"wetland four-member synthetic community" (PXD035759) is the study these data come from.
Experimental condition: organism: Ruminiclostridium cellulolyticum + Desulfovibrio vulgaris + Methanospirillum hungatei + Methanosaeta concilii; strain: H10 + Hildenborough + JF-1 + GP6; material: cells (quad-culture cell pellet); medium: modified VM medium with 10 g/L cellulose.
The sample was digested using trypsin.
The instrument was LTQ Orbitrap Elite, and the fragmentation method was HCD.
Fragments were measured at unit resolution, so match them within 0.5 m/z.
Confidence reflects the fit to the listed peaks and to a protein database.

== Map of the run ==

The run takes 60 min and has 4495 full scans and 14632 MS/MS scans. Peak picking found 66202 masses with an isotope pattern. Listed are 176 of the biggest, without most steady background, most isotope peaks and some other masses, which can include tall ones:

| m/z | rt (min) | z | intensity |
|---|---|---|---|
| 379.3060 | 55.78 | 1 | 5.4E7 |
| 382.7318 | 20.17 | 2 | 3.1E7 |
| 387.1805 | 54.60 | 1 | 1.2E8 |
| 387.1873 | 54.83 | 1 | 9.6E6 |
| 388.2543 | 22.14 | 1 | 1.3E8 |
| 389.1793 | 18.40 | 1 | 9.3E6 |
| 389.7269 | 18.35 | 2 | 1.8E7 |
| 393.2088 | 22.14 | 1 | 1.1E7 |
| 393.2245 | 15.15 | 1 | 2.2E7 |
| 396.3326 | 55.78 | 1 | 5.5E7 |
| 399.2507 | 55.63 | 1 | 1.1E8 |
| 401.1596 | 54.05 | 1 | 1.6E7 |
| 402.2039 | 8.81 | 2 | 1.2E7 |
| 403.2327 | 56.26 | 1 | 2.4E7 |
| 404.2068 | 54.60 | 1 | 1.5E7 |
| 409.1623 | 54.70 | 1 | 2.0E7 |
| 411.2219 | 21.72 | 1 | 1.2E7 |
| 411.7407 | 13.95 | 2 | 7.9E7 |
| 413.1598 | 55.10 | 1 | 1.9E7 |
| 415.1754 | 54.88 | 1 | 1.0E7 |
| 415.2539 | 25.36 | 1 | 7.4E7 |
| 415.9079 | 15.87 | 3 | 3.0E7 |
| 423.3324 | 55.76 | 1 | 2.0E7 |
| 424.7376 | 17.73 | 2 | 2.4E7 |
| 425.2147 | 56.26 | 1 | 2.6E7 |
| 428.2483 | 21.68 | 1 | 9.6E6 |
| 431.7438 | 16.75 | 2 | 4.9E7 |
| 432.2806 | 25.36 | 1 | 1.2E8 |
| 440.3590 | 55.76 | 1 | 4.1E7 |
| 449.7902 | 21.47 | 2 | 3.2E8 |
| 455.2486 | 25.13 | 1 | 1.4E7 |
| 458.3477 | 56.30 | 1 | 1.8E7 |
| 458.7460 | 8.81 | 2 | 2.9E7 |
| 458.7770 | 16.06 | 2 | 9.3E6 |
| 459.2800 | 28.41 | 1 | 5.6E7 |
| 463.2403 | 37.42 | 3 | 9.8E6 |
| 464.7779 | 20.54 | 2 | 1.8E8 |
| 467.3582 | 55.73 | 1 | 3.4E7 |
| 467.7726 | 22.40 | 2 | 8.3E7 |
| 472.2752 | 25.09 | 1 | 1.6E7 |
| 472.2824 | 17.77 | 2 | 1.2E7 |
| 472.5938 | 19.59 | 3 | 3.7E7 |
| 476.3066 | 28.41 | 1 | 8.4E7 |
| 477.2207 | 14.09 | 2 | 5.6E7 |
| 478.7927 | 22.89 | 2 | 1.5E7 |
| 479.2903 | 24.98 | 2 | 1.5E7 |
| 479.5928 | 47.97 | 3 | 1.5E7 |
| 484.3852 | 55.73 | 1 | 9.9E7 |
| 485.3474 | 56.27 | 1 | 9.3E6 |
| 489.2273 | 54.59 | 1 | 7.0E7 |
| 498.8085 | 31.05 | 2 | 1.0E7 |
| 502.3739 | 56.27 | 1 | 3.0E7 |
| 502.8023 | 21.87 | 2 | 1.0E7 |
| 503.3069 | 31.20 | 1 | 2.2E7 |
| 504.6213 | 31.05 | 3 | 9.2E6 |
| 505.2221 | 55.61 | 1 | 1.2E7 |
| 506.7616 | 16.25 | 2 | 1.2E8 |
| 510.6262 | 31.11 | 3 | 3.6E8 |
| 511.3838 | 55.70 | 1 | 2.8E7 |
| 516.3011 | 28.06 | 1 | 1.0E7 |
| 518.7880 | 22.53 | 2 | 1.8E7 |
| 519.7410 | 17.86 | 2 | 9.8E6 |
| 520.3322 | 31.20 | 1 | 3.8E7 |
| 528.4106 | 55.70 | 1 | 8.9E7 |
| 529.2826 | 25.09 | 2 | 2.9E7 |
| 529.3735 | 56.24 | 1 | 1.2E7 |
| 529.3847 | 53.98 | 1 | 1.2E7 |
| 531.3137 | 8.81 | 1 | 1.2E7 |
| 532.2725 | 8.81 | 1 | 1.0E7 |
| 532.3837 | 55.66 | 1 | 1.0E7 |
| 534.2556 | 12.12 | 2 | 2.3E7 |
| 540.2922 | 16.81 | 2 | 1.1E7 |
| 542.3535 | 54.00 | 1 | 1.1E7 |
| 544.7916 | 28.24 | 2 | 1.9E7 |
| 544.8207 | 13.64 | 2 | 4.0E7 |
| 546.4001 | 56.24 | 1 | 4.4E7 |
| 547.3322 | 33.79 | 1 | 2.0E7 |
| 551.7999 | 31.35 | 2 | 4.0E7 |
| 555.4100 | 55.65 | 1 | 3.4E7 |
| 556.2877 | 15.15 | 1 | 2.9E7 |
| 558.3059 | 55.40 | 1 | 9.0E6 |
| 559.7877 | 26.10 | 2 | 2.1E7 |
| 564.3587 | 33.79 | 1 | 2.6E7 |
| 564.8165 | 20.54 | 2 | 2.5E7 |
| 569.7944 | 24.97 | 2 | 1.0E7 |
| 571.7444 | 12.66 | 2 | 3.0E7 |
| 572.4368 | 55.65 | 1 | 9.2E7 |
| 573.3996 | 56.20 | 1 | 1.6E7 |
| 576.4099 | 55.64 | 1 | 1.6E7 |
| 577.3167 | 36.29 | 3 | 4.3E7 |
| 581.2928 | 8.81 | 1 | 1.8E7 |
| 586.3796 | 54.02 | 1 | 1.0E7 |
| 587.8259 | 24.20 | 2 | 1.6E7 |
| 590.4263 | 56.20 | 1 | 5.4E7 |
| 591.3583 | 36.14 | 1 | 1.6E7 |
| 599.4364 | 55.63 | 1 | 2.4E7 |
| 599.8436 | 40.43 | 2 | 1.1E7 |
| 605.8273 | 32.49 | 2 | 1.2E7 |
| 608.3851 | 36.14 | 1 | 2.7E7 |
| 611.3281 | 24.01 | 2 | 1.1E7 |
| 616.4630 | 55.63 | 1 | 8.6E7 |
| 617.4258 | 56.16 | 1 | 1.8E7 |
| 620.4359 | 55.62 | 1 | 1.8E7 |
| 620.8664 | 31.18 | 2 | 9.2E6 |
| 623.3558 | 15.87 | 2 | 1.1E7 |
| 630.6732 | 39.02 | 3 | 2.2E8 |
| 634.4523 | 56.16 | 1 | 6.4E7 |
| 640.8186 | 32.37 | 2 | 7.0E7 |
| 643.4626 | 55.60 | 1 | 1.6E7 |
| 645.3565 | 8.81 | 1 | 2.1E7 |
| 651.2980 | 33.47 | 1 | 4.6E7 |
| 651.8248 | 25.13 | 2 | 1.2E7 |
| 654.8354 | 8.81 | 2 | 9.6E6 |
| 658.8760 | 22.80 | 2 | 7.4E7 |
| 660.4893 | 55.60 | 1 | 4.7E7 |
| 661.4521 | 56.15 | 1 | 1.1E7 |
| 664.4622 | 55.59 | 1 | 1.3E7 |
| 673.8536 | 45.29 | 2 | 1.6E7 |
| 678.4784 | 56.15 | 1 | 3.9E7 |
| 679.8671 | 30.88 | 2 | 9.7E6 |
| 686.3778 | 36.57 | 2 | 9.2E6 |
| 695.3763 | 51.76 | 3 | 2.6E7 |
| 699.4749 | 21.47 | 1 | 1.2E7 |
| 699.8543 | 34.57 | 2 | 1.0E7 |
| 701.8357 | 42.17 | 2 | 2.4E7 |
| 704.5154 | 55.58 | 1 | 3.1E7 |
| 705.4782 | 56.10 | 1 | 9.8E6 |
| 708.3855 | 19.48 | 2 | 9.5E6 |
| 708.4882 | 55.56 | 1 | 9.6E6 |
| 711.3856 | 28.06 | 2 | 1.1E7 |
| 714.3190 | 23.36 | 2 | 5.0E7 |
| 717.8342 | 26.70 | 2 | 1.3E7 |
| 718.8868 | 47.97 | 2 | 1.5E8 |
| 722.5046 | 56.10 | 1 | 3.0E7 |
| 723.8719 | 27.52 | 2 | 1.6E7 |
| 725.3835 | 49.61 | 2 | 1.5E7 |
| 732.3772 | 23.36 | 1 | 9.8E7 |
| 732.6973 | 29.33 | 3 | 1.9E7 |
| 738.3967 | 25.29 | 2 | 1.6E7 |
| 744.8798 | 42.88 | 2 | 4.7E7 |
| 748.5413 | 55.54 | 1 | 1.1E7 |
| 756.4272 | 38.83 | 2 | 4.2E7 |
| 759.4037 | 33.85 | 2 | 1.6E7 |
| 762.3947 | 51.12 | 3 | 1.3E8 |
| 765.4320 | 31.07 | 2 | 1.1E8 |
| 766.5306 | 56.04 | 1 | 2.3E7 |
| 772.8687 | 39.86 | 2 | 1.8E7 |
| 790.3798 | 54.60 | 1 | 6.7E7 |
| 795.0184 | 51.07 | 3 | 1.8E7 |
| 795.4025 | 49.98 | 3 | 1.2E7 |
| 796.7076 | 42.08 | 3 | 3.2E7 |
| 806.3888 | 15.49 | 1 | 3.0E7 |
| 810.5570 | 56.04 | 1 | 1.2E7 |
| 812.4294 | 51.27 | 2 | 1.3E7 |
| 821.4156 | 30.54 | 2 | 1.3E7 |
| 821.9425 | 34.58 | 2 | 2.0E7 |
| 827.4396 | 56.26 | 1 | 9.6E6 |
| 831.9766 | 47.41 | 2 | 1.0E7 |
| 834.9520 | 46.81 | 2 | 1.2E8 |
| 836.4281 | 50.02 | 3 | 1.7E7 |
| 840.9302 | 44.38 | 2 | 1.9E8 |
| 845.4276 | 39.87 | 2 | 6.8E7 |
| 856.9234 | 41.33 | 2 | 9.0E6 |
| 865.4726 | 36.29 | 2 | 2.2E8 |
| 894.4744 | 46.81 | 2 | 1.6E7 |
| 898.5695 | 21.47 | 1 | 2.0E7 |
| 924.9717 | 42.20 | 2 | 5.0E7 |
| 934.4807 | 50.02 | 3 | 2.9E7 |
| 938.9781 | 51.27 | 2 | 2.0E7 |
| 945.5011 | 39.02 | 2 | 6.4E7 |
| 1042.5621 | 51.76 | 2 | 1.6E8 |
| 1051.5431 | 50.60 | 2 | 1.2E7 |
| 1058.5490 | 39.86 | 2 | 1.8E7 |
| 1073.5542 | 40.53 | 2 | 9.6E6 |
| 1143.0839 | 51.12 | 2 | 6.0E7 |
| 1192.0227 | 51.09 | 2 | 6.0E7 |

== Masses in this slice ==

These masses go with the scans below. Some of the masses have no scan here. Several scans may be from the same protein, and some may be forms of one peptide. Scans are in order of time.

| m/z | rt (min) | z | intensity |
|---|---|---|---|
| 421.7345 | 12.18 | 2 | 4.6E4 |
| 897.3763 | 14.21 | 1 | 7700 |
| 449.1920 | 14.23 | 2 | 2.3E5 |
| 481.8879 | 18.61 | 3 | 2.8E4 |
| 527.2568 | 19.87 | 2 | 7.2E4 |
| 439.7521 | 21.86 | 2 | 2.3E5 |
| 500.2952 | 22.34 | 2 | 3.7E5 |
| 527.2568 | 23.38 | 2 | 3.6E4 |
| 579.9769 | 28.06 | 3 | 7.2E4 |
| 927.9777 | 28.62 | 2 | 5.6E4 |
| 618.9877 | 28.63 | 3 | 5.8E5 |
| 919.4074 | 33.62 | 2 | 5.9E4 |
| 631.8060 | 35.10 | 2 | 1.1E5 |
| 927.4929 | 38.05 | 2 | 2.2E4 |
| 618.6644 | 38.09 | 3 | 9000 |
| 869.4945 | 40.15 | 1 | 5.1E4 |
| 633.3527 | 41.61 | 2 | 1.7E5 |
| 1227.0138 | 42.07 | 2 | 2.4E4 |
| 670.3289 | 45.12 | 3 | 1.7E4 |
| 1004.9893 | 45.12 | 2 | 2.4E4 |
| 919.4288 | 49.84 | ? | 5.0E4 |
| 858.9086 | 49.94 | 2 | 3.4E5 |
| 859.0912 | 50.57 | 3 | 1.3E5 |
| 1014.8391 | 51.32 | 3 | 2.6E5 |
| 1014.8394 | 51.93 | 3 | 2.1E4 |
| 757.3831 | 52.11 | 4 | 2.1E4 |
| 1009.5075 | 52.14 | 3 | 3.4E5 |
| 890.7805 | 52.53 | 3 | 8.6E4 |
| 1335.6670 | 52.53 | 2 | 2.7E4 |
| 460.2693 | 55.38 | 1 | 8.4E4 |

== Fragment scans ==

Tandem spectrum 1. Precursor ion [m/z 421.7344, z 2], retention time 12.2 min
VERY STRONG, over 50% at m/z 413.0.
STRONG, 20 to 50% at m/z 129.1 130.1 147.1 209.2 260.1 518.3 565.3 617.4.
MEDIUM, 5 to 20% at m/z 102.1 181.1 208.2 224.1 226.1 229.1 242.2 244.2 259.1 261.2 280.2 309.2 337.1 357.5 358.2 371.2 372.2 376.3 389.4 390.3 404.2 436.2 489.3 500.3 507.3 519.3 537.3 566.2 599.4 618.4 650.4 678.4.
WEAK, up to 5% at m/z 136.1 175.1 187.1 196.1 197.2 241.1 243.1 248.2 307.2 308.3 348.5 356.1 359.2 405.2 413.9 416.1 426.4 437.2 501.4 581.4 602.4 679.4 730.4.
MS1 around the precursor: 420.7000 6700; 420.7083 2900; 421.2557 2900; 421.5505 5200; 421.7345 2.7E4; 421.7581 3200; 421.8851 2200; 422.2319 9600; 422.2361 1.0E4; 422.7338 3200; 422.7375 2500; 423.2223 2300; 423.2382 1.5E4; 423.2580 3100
Top candidate: QPVEELK
How sure: 98%
Source protein: Trigger factor (tig, B8I8F4)
Peaks accounted for:
129.1 y1-18
147.1 y1
208.2 b2-18
209.2 b2-17
226.1 b2
242.2 y2-18
260.1 y2
307.2 b3-18
308.3 b3-17
358.2 y6^2+
371.2 y3-18
389.4 y3
413.0 prec-18^2+
436.2 b4-18
500.3 y4-18
518.3 y4
519.3 y4 isotope
565.3 b5-18
599.4 y5-18
617.4 y5
618.4 y5 isotope
678.4 b6-18

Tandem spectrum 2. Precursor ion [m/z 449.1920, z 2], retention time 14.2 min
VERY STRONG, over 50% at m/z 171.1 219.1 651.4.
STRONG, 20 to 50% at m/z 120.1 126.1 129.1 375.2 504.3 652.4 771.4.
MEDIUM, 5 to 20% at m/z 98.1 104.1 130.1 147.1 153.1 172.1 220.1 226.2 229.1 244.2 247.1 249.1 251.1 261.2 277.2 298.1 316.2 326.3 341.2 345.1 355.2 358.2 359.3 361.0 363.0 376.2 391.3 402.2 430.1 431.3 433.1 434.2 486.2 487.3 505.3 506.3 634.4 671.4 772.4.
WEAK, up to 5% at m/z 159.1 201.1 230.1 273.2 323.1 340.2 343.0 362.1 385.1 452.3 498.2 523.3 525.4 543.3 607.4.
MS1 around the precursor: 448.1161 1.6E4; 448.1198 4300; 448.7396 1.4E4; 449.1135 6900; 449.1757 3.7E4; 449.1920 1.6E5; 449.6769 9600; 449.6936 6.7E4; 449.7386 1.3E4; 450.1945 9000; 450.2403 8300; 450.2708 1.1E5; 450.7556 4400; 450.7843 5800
Top candidate: DMFENNK
How sure: 99%
Source protein: L-fucose isomerase-like protein (Ccel_3469, B8I294)
Peaks accounted for:
104.1 imm. M
120.1 imm. F
129.1 y1-18
147.1 y1
219.1 a2
229.1 b2-18
244.2 y2-17
247.1 b2
261.2 y2
326.3 y5^2+
358.2 y3-17
375.2 y3
486.2 y4-18
504.3 y4
505.3 y4 isotope
523.3 b4
634.4 y5-17
651.4 y5
652.4 y5 isotope

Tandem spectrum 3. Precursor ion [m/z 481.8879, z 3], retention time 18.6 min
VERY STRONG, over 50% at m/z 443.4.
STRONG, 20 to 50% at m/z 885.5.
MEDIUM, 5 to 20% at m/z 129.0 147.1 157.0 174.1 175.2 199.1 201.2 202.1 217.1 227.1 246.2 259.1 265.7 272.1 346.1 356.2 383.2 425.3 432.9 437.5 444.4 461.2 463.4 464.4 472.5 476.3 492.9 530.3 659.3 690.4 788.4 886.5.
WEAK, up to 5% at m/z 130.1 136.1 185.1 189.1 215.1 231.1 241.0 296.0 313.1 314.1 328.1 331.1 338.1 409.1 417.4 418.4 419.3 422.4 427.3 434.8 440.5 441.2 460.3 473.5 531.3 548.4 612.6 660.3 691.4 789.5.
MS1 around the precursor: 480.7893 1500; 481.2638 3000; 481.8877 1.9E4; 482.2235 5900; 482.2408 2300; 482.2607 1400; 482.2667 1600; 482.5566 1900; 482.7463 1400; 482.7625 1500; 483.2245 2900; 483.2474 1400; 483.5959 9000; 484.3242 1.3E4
Top candidate: NSEEVPEEFHAR
How sure: 99%
Source protein: tRNA pseudouridine synthase A (truA, B8I814)
Peaks accounted for:
174.1 a2
246.2 y2
265.7 y4^2+
313.1 b3-18
314.1 b3-17
331.1 b3
383.2 y3
443.4 y7^2+
492.9 y8^2+
530.3 y4
659.3 y5
660.3 y5 isotope
788.4 y6
789.5 y6 isotope
885.5 y7
886.5 y7 isotope

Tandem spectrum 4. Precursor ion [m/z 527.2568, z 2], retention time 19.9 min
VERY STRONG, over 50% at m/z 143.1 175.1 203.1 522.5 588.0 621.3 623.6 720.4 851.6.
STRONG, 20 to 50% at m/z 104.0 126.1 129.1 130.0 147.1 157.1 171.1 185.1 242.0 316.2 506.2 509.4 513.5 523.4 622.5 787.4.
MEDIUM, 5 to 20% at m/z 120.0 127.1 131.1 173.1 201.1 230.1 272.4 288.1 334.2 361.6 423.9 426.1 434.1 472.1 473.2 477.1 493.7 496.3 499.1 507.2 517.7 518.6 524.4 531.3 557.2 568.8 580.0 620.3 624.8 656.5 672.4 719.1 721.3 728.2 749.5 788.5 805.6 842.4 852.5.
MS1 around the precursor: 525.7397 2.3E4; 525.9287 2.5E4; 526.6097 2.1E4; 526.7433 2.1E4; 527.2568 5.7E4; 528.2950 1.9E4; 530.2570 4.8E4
Top candidate: TTMVDAM(ox)LR
How sure: 99%
Source protein: Large ribosomal subunit assembly factor BipA (bipA, B8I1Z9)
Peaks accounted for:
104.0 imm. M
157.1 y1-18
175.1 y1 or a2
185.1 b2-18
203.1 b2
316.2 b3-18
334.2 b3
506.2 y4
507.2 y4 isotope
621.3 y5
622.5 y5 isotope
720.4 y6
721.3 y6 isotope
851.6 y7
852.5 y7 isotope

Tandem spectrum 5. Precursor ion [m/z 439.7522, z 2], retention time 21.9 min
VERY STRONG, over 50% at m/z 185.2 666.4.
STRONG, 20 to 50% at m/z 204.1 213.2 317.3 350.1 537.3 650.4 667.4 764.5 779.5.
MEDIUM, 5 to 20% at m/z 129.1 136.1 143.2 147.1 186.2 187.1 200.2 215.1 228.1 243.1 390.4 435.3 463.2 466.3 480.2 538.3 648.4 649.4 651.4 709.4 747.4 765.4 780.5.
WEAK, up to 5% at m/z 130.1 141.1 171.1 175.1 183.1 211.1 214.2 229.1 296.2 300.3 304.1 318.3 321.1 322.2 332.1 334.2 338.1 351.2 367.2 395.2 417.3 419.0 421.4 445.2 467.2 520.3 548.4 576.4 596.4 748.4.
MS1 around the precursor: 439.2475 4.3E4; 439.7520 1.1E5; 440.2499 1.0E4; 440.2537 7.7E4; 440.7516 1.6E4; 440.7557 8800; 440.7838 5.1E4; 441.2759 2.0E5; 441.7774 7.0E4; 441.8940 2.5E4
Top candidate: VLEGYIGK
How sure: 99%
Source protein: TrkA-N domain protein (Ccel_2083, B8I3Z5)
Peaks accounted for:
129.1 y1-18
136.1 imm. Y
147.1 y1
185.2 a2
204.1 y2
213.2 b2
300.3 y3-17
317.3 y3
480.2 y4
520.3 y5-17
537.3 y5
538.3 y5 isotope
648.4 y6-18
666.4 y6
667.4 y6 isotope
779.5 y7
780.5 y7 isotope

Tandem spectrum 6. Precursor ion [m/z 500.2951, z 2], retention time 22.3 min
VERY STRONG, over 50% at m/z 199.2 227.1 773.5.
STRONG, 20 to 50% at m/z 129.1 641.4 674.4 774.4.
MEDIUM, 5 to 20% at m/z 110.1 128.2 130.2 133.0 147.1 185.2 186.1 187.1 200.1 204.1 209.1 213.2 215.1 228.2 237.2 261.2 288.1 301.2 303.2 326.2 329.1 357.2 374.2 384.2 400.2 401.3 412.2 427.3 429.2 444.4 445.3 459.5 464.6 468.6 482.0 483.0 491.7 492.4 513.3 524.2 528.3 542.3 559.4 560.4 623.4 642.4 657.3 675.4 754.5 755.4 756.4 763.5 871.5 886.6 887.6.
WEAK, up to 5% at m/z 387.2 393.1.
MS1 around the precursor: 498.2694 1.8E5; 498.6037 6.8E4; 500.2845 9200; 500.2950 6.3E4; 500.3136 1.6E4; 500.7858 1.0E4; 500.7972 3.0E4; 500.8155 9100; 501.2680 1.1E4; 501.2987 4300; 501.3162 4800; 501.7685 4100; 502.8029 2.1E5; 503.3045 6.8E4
Top candidate: ILVDNAKLN
How sure: 99%
Source protein: Trigger factor (tig, B8I8F4)
Peaks accounted for:
133.0 y1
199.2 a2
209.1 b2-18
227.1 b2
326.2 b3
357.2 y3-17
374.2 y3
427.3 y4-18
445.3 y4
542.3 y5-17
559.4 y5
560.4 y5 isotope
657.3 y6-17
674.4 y6
675.4 y6 isotope
754.5 b7
756.4 y7-17
773.5 y7
774.4 y7 isotope
886.6 y8
887.6 y8 isotope

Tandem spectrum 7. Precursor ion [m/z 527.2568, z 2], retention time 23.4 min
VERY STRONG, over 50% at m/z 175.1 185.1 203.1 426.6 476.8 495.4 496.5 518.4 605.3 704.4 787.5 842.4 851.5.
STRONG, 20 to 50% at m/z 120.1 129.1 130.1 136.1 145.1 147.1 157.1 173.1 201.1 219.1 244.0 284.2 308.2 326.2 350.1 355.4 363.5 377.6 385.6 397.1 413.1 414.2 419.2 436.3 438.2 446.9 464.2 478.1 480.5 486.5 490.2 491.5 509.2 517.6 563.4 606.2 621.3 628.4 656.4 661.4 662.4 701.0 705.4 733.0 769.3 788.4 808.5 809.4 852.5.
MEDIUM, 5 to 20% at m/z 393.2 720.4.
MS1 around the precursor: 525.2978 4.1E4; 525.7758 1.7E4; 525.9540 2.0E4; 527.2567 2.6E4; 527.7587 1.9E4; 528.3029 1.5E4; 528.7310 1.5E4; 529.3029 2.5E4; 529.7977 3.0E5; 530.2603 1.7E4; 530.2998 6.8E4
Top candidate: TTM(ox)VDAMLR
How sure: 99%
Source protein: Large ribosomal subunit assembly factor BipA (bipA, B8I1Z9)
Peaks accounted for:
157.1 y1-18
175.1 y1 or a2
203.1 b2
350.1 b3
419.2 y3
476.8 y8^2+
490.2 y4
518.4 prec-18^2+
605.3 y5
606.2 y5 isotope
704.4 y6
705.4 y6 isotope
851.5 y7
852.5 y7 isotope

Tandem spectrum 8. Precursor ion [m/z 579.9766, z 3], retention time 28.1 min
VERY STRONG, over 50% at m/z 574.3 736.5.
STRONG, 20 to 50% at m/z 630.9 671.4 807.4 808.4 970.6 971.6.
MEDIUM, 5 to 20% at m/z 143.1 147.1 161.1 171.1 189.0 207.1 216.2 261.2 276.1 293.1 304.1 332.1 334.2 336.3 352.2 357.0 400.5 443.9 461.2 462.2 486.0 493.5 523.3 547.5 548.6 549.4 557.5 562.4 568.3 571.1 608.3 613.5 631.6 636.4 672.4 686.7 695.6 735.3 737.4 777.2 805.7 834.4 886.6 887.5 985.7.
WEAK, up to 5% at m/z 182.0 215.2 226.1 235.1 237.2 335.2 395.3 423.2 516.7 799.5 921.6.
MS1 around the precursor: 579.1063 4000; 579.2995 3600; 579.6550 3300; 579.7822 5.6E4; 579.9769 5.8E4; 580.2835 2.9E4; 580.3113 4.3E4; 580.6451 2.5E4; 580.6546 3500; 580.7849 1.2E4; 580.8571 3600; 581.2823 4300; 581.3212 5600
Top candidate: QGYEFQVSKPTVINK
How sure: 99%
Source protein: Large ribosomal subunit assembly factor BipA (bipA, B8I1Z9)
Peaks accounted for:
147.1 y1
237.2 y4^2+
261.2 y2
332.1 b3-17
336.3 y6^2+
400.5 y7^2+
443.9 y8^2+
461.2 b4-17 or b8-18^2+
493.5 y9^2+
548.6 y10-18^2+
557.5 y10^2+
608.3 b5-17
630.9 y11^2+
671.4 y6
672.4 y6 isotope
695.6 y12^2+
735.3 b6-18
777.2 y13^2+
799.5 y7
805.7 y14^2+
834.4 b7-18
886.6 y8
887.5 y8 isotope
985.7 y9

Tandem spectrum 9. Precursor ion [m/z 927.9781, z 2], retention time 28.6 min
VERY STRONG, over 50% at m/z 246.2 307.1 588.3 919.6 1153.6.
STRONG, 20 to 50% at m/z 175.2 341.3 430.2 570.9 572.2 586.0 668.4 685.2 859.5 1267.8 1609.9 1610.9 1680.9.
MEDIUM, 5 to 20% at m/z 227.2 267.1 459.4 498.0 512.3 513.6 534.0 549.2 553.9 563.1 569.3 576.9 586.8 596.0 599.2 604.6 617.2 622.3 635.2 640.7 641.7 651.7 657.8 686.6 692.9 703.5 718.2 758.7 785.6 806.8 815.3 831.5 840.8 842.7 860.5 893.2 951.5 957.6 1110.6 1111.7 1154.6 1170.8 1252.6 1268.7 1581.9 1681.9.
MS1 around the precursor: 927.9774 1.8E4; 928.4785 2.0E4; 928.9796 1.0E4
Top candidate: IINMNVPVDRDNVEAR
How sure: 99%
Source protein: Heat shock protein, Hsp20 family (DVU_2441, Q729B1, Nitratidesulfovibrio vulgaris)
Peaks accounted for:
175.2 y1
227.2 b2
246.2 y2
341.3 b3
569.3 b5-17
576.9 b10^2+ or y10-18^2+
586.0 y10^2+
588.3 y5
668.4 b6-17
703.5 y6
859.5 y7
860.5 y7 isotope
1153.6 y10-17
1154.6 y10-17 isotope
1170.8 y10
1252.6 y11-17
1267.8 b11
1268.7 b11 isotope
1581.9 a14
1609.9 b14
1610.9 b14 isotope
1680.9 b15
1681.9 b15 isotope

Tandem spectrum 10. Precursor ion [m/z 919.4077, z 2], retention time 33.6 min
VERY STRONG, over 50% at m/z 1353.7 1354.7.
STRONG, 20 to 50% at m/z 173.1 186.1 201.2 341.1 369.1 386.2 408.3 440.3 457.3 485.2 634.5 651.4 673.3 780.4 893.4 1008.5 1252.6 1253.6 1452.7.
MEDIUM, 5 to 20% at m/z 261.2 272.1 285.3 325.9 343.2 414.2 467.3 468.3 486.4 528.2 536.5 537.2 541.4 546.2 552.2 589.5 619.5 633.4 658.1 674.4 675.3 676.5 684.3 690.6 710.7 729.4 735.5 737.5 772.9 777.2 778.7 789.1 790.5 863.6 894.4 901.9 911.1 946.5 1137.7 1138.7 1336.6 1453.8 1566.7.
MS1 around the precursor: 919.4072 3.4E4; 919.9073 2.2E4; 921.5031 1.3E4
Top candidate: AEANVTDEDLENEFNK
How sure: 99%
Source protein: Trigger factor (tig, B8I8F4)
Peaks accounted for:
173.1 a2
201.2 b2
261.2 y2
272.1 b3
386.2 b4
408.3 y3
457.3 a5
467.3 b5-18
468.3 b5-17
485.2 b5
486.4 b5 isotope
537.2 y4
633.4 y5-18
651.4 y5
673.3 a7
684.3 b7-17
780.4 y6
893.4 y7
894.4 y7 isotope
1008.5 y8
1137.7 y9
1252.6 y10
1253.6 y10 isotope
1336.6 y11-17
1353.7 y11
1354.7 y11 isotope
1452.7 y12
1453.8 y12 isotope
1566.7 y13

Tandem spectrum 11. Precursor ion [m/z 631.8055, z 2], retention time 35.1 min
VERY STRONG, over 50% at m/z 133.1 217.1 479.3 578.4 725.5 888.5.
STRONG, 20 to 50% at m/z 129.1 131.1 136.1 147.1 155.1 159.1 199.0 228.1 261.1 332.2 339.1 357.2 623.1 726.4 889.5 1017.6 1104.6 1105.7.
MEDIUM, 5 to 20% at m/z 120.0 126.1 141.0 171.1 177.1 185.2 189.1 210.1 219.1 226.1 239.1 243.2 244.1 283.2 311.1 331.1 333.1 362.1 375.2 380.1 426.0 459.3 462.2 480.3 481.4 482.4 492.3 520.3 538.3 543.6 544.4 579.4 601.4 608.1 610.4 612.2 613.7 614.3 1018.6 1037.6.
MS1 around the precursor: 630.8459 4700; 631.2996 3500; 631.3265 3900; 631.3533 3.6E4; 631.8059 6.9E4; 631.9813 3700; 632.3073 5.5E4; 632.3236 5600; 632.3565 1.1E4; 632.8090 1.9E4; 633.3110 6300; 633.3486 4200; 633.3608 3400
Top candidate: GTSEYFVFANK
How sure: 99%
Source protein: L-fucose isomerase-like protein (Ccel_3469, B8I294)
Peaks accounted for:
120.0 imm. F
129.1 y1-18
131.1 a2
136.1 imm. Y
147.1 y1
159.1 b2
228.1 b3-18
243.2 y2-18
244.1 y2-17
261.1 y2
332.2 y3
357.2 b4-18
375.2 b4
479.3 y4
480.3 y4 isotope
520.3 b5-18
538.3 b5
578.4 y5
579.4 y5 isotope
623.1 prec-18^2+
725.5 y6
726.4 y6 isotope
888.5 y7
889.5 y7 isotope
1017.6 y8
1018.6 y8 isotope
1104.6 y9
1105.7 y9 isotope

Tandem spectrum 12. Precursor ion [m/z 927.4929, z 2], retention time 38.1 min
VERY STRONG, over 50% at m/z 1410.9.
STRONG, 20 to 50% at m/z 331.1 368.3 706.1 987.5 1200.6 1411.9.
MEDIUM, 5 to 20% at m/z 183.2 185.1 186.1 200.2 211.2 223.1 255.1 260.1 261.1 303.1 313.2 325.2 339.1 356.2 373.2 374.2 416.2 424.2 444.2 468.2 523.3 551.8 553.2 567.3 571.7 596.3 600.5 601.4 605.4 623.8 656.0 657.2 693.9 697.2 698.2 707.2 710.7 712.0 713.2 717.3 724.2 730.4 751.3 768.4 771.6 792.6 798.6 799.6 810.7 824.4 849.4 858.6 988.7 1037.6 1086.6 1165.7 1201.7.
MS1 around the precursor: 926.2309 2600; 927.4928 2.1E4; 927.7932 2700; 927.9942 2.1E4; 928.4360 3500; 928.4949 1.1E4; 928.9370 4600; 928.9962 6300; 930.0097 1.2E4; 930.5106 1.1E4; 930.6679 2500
Top candidate: IAAGMPLNVEQENIQVK
How sure: 99%
Source protein: Biotin carboxylase (Ccel_0934, B8I940)
Peaks accounted for:
185.1 b2
313.2 b4
356.2 y3-18
416.2 a5
444.2 b5
523.3 b6-18
601.4 y5
706.1 y12^2+
730.4 y6
768.4 b8
771.6 y13^2+
849.4 b9-18
858.6 y7
987.5 y8
988.7 y8 isotope
1086.6 y9
1200.6 y10
1201.7 y10 isotope
1410.9 y12
1411.9 y12 isotope

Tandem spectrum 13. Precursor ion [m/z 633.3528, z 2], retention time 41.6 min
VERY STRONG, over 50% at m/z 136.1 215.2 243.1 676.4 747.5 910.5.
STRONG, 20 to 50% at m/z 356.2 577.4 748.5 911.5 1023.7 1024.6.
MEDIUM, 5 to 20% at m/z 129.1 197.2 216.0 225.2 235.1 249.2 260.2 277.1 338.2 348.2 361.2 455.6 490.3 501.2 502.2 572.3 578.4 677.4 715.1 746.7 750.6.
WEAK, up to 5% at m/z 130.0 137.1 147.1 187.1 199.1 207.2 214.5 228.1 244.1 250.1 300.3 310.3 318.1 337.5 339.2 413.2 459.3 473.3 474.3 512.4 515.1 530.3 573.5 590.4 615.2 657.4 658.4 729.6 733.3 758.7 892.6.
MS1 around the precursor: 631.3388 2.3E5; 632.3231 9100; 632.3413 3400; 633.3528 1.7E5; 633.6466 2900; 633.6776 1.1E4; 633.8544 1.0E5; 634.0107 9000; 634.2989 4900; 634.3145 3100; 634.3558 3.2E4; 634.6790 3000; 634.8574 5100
Top candidate: ELLYAVSETLK
How sure: 99%
Source protein: GTPase Obg (obg, B8I179)
Peaks accounted for:
136.1 imm. Y
147.1 y1
215.2 a2
225.2 b2-18
243.1 b2
260.2 y2
338.2 b3-18
356.2 b3
361.2 y3
473.3 y4-17
490.3 y4
501.2 b4-18
502.2 b4-18 isotope
512.4 y9^2+
572.3 b5-18
573.5 b5-18 isotope
577.4 y5
578.4 y5 isotope
590.4 b5
676.4 y6
677.4 y6 isotope
747.5 y7
748.5 y7 isotope
892.6 y8-18
910.5 y8
911.5 y8 isotope
1023.7 y9
1024.6 y9 isotope

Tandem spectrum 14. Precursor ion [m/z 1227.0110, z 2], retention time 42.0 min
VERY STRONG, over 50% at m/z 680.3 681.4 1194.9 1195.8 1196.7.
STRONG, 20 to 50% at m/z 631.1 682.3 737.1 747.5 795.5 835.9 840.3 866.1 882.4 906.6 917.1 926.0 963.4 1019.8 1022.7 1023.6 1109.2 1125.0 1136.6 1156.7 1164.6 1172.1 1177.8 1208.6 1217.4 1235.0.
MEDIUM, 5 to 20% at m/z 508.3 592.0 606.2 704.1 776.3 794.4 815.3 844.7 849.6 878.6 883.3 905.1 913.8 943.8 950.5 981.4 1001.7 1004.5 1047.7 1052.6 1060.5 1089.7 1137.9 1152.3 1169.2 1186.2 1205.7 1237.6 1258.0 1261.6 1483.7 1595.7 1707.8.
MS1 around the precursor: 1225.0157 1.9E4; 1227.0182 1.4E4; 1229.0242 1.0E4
Top candidate: unidentified

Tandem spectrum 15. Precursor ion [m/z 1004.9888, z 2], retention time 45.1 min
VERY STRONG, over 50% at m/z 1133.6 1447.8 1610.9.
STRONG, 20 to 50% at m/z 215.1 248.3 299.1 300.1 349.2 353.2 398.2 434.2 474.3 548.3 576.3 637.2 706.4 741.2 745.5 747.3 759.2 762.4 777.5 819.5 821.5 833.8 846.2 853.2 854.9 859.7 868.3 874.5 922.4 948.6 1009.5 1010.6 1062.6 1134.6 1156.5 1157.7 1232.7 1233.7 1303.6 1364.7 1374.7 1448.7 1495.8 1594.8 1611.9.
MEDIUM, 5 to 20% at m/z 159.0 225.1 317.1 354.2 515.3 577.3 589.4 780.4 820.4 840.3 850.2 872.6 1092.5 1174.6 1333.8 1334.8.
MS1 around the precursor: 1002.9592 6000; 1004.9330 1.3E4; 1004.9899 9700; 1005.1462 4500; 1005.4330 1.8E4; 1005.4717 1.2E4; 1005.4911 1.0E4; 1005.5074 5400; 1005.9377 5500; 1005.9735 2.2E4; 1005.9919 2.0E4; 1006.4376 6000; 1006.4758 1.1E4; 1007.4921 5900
Top candidate: ELGVYNTVANEGWGAVSSR
How sure: 99%
Source protein: Small, acid-soluble spore protein (Ccel_3477, B8I2A2)
Peaks accounted for:
215.1 a2
225.1 b2-18
349.2 y3
576.3 y6
577.3 y6 isotope
745.5 y7-17
762.4 y7
777.5 b7
819.5 y8
820.4 y8 isotope
948.6 y9
1062.6 y10
1133.6 y11
1134.6 y11 isotope
1232.7 y12
1233.7 y12 isotope
1333.8 y13
1334.8 y13 isotope
1447.8 y14
1448.7 y14 isotope
1610.9 y15
1611.9 y15 isotope

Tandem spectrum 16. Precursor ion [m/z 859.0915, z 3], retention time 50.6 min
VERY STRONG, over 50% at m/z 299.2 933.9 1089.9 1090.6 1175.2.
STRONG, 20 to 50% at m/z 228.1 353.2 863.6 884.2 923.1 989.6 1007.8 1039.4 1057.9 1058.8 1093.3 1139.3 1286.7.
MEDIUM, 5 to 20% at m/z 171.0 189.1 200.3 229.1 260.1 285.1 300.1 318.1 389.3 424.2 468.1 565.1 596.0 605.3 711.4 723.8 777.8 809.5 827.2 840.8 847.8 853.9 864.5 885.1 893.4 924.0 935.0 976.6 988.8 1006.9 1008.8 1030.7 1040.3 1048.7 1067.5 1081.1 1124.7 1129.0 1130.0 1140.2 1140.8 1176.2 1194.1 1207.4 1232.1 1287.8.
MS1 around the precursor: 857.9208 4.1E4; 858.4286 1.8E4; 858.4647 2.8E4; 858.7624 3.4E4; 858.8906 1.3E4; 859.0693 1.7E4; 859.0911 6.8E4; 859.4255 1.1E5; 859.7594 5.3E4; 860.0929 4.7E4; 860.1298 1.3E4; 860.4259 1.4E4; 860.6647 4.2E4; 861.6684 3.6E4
Top candidate: LNAVTTMESNEVYFISTVKDGEK
How sure: 90%
Source protein: Bacterial Pleckstrin homology domain-containing protein (Ccel_0393, B8I5W1)
Peaks accounted for:
200.3 a2
228.1 b2
299.2 b3
596.0 b11^2+
847.8 b15-18^2+
863.6 y8
864.5 y8 isotope
923.1 y16^2+
976.6 y9
988.8 y17^2+
1039.4 y18^2+
1089.9 y19^2+
1139.3 y20^2+
1232.1 y22^2+
1286.7 y11
1287.8 y11 isotope

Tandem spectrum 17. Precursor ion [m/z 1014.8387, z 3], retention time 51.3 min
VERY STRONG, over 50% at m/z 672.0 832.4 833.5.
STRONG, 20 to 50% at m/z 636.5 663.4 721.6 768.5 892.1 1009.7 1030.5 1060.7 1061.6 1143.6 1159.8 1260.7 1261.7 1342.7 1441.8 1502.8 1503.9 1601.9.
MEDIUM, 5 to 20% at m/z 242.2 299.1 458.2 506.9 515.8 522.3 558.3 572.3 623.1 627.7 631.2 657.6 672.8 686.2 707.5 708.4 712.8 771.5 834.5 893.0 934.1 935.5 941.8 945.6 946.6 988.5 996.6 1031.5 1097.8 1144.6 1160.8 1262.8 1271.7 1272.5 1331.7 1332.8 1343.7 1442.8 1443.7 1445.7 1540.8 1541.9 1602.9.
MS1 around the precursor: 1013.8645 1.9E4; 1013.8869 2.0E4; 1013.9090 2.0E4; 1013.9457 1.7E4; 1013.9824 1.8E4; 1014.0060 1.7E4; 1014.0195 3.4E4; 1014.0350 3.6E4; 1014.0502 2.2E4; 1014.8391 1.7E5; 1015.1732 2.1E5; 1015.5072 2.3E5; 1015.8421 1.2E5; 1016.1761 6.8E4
Top candidate: AERDNEESVIQAVVGNATVDIPNVM(ox)VEK
How sure: 99%
Source protein: Trigger factor (tig, B8I8F4)
Peaks accounted for:
515.8 b9^2+
522.3 y4
572.3 b10^2+
631.2 y11^2+
636.5 b11^2+
672.0 b12^2+
721.6 b13^2+
832.4 y7
833.5 y7 isotope
892.1 b17^2+
945.6 y8
946.6 y8 isotope
1030.5 b9
1031.5 b9 isotope
1060.7 y9
1061.6 y9 isotope
1143.6 b10
1144.6 b10 isotope
1159.8 y10
1160.8 y10 isotope
1260.7 y11
1261.7 y11 isotope
1271.7 b11
1272.5 b11 isotope
1331.7 y12
1332.8 y12 isotope
1342.7 b12
1441.8 b13
1442.8 b13 isotope
1445.7 y13
1502.8 y14
1503.9 y14 isotope
1540.8 b14
1541.9 b14 isotope
1601.9 y15
1602.9 y15 isotope

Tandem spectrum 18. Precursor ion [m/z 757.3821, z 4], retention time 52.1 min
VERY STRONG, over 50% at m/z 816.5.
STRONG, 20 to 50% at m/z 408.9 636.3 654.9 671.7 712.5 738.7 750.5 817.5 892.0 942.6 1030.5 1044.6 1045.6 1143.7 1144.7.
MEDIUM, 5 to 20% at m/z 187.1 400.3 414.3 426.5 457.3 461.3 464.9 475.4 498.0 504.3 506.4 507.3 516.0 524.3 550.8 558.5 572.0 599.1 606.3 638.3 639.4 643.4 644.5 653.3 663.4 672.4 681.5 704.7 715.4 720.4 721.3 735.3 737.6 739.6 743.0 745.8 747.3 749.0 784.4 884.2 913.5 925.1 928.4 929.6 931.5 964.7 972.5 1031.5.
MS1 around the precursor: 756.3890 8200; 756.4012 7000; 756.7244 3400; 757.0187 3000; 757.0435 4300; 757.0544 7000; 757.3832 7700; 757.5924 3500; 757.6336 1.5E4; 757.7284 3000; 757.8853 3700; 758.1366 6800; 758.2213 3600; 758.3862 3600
Against scan 17, the neutral mass is about 15.99 Da lighter. Recurring here: scan 17's b9, b9^2+, b11^2+, b12^2+ and b17^2+. Moved by the same mass: that scan's y4 to 506.4, y7 to 816.5, y8 to 929.6, y9 to 1044.6, y10 to 1143.7.
Top candidate: AERDNEESVIQAVVGNATVDIPNVMVEK
How sure: 90%
Source protein: Trigger factor (tig, B8I8F4)
Peaks accounted for:
408.9 y7^2+
506.4 y4
516.0 b9^2+
636.3 b11^2+
671.7 b12^2+
715.4 b6
816.5 y7
817.5 y7 isotope
892.0 b17^2+
929.6 y8
931.5 b8
942.6 y18^2+ or b18^2+
1030.5 b9
1031.5 b9 isotope
1044.6 y9
1045.6 y9 isotope
1143.7 y10

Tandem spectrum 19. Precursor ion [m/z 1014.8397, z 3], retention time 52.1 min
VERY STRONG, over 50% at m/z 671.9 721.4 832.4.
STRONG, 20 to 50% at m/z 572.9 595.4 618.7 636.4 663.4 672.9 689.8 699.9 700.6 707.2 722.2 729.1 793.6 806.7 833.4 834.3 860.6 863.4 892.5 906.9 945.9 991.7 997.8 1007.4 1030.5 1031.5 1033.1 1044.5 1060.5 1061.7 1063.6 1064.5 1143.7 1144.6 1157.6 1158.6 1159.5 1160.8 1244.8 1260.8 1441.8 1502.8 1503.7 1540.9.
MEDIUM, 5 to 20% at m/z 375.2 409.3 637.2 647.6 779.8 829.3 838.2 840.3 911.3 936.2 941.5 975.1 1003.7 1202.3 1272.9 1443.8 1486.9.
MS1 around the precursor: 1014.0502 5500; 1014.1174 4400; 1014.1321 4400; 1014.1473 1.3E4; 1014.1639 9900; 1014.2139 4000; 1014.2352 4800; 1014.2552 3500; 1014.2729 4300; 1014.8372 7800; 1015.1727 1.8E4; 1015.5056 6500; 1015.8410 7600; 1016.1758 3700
The same precursor as scan 17. Recurring here: scan 17's b12^2+, b13, b13^2+, b14, y7, y9, y11 and y14.
Top candidate: AERDNEESVIQAVVGNATVDIPNVM(ox)VEK
How sure: 90%
Source protein: Trigger factor (tig, B8I8F4)
Peaks accounted for:
375.2 y3
636.4 b11^2+
671.9 b12^2+
721.4 b13^2+
832.4 y7
833.4 y7 isotope
1007.4 y19^2+
1030.5 b9
1060.5 y9
1143.7 b10
1144.6 b10 isotope
1260.8 y11
1441.8 b13
1502.8 y14
1503.7 y14 isotope
1540.9 b14

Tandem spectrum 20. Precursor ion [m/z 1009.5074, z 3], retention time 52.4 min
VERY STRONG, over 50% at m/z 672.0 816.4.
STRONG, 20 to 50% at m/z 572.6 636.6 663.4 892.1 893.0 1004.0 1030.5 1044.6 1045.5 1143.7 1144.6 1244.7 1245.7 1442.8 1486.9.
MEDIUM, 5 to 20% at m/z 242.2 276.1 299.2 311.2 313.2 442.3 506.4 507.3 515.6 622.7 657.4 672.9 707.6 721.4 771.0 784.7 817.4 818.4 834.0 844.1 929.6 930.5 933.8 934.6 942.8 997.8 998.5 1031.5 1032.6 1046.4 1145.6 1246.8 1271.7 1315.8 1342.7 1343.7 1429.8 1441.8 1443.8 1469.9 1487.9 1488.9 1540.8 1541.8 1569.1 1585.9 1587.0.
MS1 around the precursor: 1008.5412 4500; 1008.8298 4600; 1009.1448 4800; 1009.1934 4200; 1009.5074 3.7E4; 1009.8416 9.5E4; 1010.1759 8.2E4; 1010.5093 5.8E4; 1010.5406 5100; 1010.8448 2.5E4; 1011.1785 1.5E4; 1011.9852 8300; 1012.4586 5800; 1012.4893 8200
The same neutral mass as scan 18, at another charge and at about the same time. The peaks in common include scan 18's b11^2+, b12^2+, b17^2+, y4, y7, y8, y9 and y10.
Top candidate: AERDNEESVIQAVVGNATVDIPNVMVEK
How sure: 99%
Source protein: Trigger factor (tig, B8I8F4)
Peaks accounted for:
276.1 y2
506.4 y4
515.6 b9^2+
572.6 b10^2+ or y10^2+
636.6 b11^2+
672.0 b12^2+
721.4 b13^2+
771.0 b14^2+
784.7 y15-18^2+
816.4 y7
817.4 y7 isotope
834.0 y16-18^2+
892.1 b17^2+
929.6 y8
933.8 b18-18^2+ or y18-18^2+
942.8 y18^2+ or b18^2+
1030.5 b9
1031.5 b9 isotope
1044.6 y9
1045.5 y9 isotope
1143.7 y10
1244.7 y11
1245.7 y11 isotope
1271.7 b11
1315.8 y12
1342.7 b12
1343.7 b12 isotope
1429.8 y13
1441.8 b13
1486.9 y14
1487.9 y14 isotope
1540.8 b14
1541.8 b14 isotope
1585.9 y15
1587.0 y15 isotope

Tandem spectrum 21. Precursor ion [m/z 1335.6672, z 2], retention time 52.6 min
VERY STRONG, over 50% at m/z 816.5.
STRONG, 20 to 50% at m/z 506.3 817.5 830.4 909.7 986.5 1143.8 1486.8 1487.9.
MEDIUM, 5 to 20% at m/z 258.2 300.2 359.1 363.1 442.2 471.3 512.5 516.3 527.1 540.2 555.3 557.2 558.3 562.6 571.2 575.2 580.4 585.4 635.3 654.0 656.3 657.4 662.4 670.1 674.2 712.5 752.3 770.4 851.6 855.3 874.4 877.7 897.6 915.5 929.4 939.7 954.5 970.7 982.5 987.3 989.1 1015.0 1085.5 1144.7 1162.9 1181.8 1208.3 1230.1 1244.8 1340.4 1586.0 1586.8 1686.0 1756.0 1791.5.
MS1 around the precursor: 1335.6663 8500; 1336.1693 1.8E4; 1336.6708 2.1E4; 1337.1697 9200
Compared with scan 18, this peptide measures about 356.18 Da lighter. Recurring here: that scan's y4, y7 and y10. Shifted by that mass: that scan's b6 to 359.1 (b3 here), b8 to 575.2 (b5 here), b9 to 674.2 (b6 here).
Top candidate: DNEESVIQAVVGNATVDIPNVMVEK
How sure: 99%
Source protein: Trigger factor (tig, B8I8F4)
Peaks accounted for:
258.2 y2-18
359.1 b3
471.3 b4-17
506.3 y4
557.2 b5-18
558.3 b5-17
575.2 b5
656.3 b6-18
674.2 b6
770.4 b7-17
816.5 y7
817.5 y7 isotope
915.5 b8
986.5 b9
1085.5 b10
1143.8 y10
1144.7 y10 isotope
1244.8 y11
1486.8 y14
1487.9 y14 isotope
1586.0 y15
1756.0 y17

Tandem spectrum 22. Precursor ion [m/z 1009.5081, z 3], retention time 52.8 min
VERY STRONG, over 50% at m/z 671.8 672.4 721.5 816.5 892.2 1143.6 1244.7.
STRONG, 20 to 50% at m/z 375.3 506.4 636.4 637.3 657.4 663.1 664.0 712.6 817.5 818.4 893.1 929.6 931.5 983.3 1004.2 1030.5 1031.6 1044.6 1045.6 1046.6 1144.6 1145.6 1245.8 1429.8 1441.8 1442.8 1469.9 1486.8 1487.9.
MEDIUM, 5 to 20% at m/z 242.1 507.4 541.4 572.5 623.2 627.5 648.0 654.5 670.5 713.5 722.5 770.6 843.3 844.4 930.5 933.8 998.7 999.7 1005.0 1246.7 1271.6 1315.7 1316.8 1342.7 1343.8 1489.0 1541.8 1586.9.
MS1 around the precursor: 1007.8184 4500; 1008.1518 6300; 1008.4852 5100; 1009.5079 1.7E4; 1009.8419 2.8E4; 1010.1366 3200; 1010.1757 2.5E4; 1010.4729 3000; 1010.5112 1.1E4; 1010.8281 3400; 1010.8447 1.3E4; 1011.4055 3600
The same precursor as scan 20 and at about the same time. Shared peaks include scan 20's y4, y7, y8, y9, y11, y12, y13 and y14.
Top candidate: AERDNEESVIQAVVGNATVDIPNVMVEK
How sure: 99%
Source protein: Trigger factor (tig, B8I8F4)
Peaks accounted for:
375.3 y3
506.4 y4
507.4 y4 isotope
572.5 b10^2+ or y10^2+
623.2 y11^2+
636.4 b11^2+
671.8 b12^2+
721.5 b13^2+
816.5 y7
817.5 y7 isotope
843.3 y16^2+
844.4 b7
892.2 b17^2+
929.6 y8
930.5 y8 isotope
931.5 b8
933.8 b18-18^2+ or y18-18^2+
1030.5 b9
1031.6 b9 isotope
1044.6 y9
1143.6 y10 or b10
1244.7 y11
1245.8 y11 isotope
1271.6 b11
1315.7 y12
1316.8 y12 isotope
1342.7 b12
1429.8 y13
1441.8 b13
1486.8 y14

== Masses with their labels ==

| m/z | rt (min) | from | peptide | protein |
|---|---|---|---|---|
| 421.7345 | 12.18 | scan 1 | QPVEELK | tig |
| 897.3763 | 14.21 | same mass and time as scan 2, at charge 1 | DMFENNK | L-fucose isomerase-like protein (B8I294) |
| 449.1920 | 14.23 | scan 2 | DMFENNK | L-fucose isomerase-like protein (B8I294) |
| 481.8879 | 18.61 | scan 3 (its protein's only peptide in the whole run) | NSEEVPEEFHAR | truA (rests on one peptide) |
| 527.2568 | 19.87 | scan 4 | TTMVDAM(ox)LR | bipA |
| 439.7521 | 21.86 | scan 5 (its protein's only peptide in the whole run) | VLEGYIGK | TrkA-N domain protein (B8I3Z5) (rests on one peptide) |
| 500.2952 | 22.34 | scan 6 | ILVDNAKLN | tig |
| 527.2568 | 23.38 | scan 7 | TTM(ox)VDAMLR | bipA |
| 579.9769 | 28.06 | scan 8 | QGYEFQVSKPTVINK | bipA |
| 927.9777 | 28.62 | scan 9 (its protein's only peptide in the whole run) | IINMNVPVDRDNVEAR | Heat shock protein, Hsp20 family (Q729B1) (rests on one peptide) |
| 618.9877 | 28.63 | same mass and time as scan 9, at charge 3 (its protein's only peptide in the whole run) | IINMNVPVDRDNVEAR | Heat shock protein, Hsp20 family (Q729B1) (rests on one peptide) |
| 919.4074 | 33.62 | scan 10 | AEANVTDEDLENEFNK | tig |
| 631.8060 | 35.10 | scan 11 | GTSEYFVFANK | L-fucose isomerase-like protein (B8I294) |
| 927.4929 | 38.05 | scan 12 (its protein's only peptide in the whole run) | IAAGMPLNVEQENIQVK | Biotin carboxylase (B8I940) (rests on one peptide) |
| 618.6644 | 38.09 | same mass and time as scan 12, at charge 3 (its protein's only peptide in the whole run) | IAAGMPLNVEQENIQVK | Biotin carboxylase (B8I940) (rests on one peptide) |
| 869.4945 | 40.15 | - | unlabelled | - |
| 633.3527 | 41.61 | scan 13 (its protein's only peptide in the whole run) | ELLYAVSETLK | obg (rests on one peptide) |
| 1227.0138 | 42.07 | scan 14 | unlabelled | - |
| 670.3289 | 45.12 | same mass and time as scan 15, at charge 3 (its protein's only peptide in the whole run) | ELGVYNTVANEGWGAVSSR | Small, acid-soluble spore protein (B8I2A2) (rests on one peptide) |
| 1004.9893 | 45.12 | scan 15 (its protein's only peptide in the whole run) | ELGVYNTVANEGWGAVSSR | Small, acid-soluble spore protein (B8I2A2) (rests on one peptide) |
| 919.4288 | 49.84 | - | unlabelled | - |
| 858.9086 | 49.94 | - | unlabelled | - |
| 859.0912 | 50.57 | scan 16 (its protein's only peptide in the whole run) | LNAVTTMESNEVYFISTVKDGEK | Bacterial Pleckstrin homology domain-containing protein (B8I5W1) (rests on one peptide) |
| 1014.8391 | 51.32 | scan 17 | AERDNEESVIQAVVGNATVDIPNVM(ox)VEK | tig |
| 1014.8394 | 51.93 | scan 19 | AERDNEESVIQAVVGNATVDIPNVM(ox)VEK | tig |
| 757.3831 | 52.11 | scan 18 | AERDNEESVIQAVVGNATVDIPNVMVEK | tig |
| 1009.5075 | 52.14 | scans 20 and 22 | AERDNEESVIQAVVGNATVDIPNVMVEK | tig |
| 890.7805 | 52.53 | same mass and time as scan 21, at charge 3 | DNEESVIQAVVGNATVDIPNVMVEK | tig |
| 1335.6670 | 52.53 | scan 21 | DNEESVIQAVVGNATVDIPNVMVEK | tig |
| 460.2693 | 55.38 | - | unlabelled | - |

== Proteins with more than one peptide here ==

- Scans 1, 6, 10, 17, 18, 19, 20, 21 and 22: 5 peptides of Trigger factor (tig, B8I8F4). These scans cover residues 129-144, 283-310, 391-397 and 420-428 of its 428 residues.
- Scans 2 and 11: 2 peptides of L-fucose isomerase-like protein (Ccel_3469, B8I294). These scans cover residues 255-265 and 327-333 of its 493 residues.
- Scans 4, 7 and 8: 2 peptides of Large ribosomal subunit assembly factor BipA (bipA, B8I1Z9). These scans cover residues 21-29 and 378-392 of its 605 residues.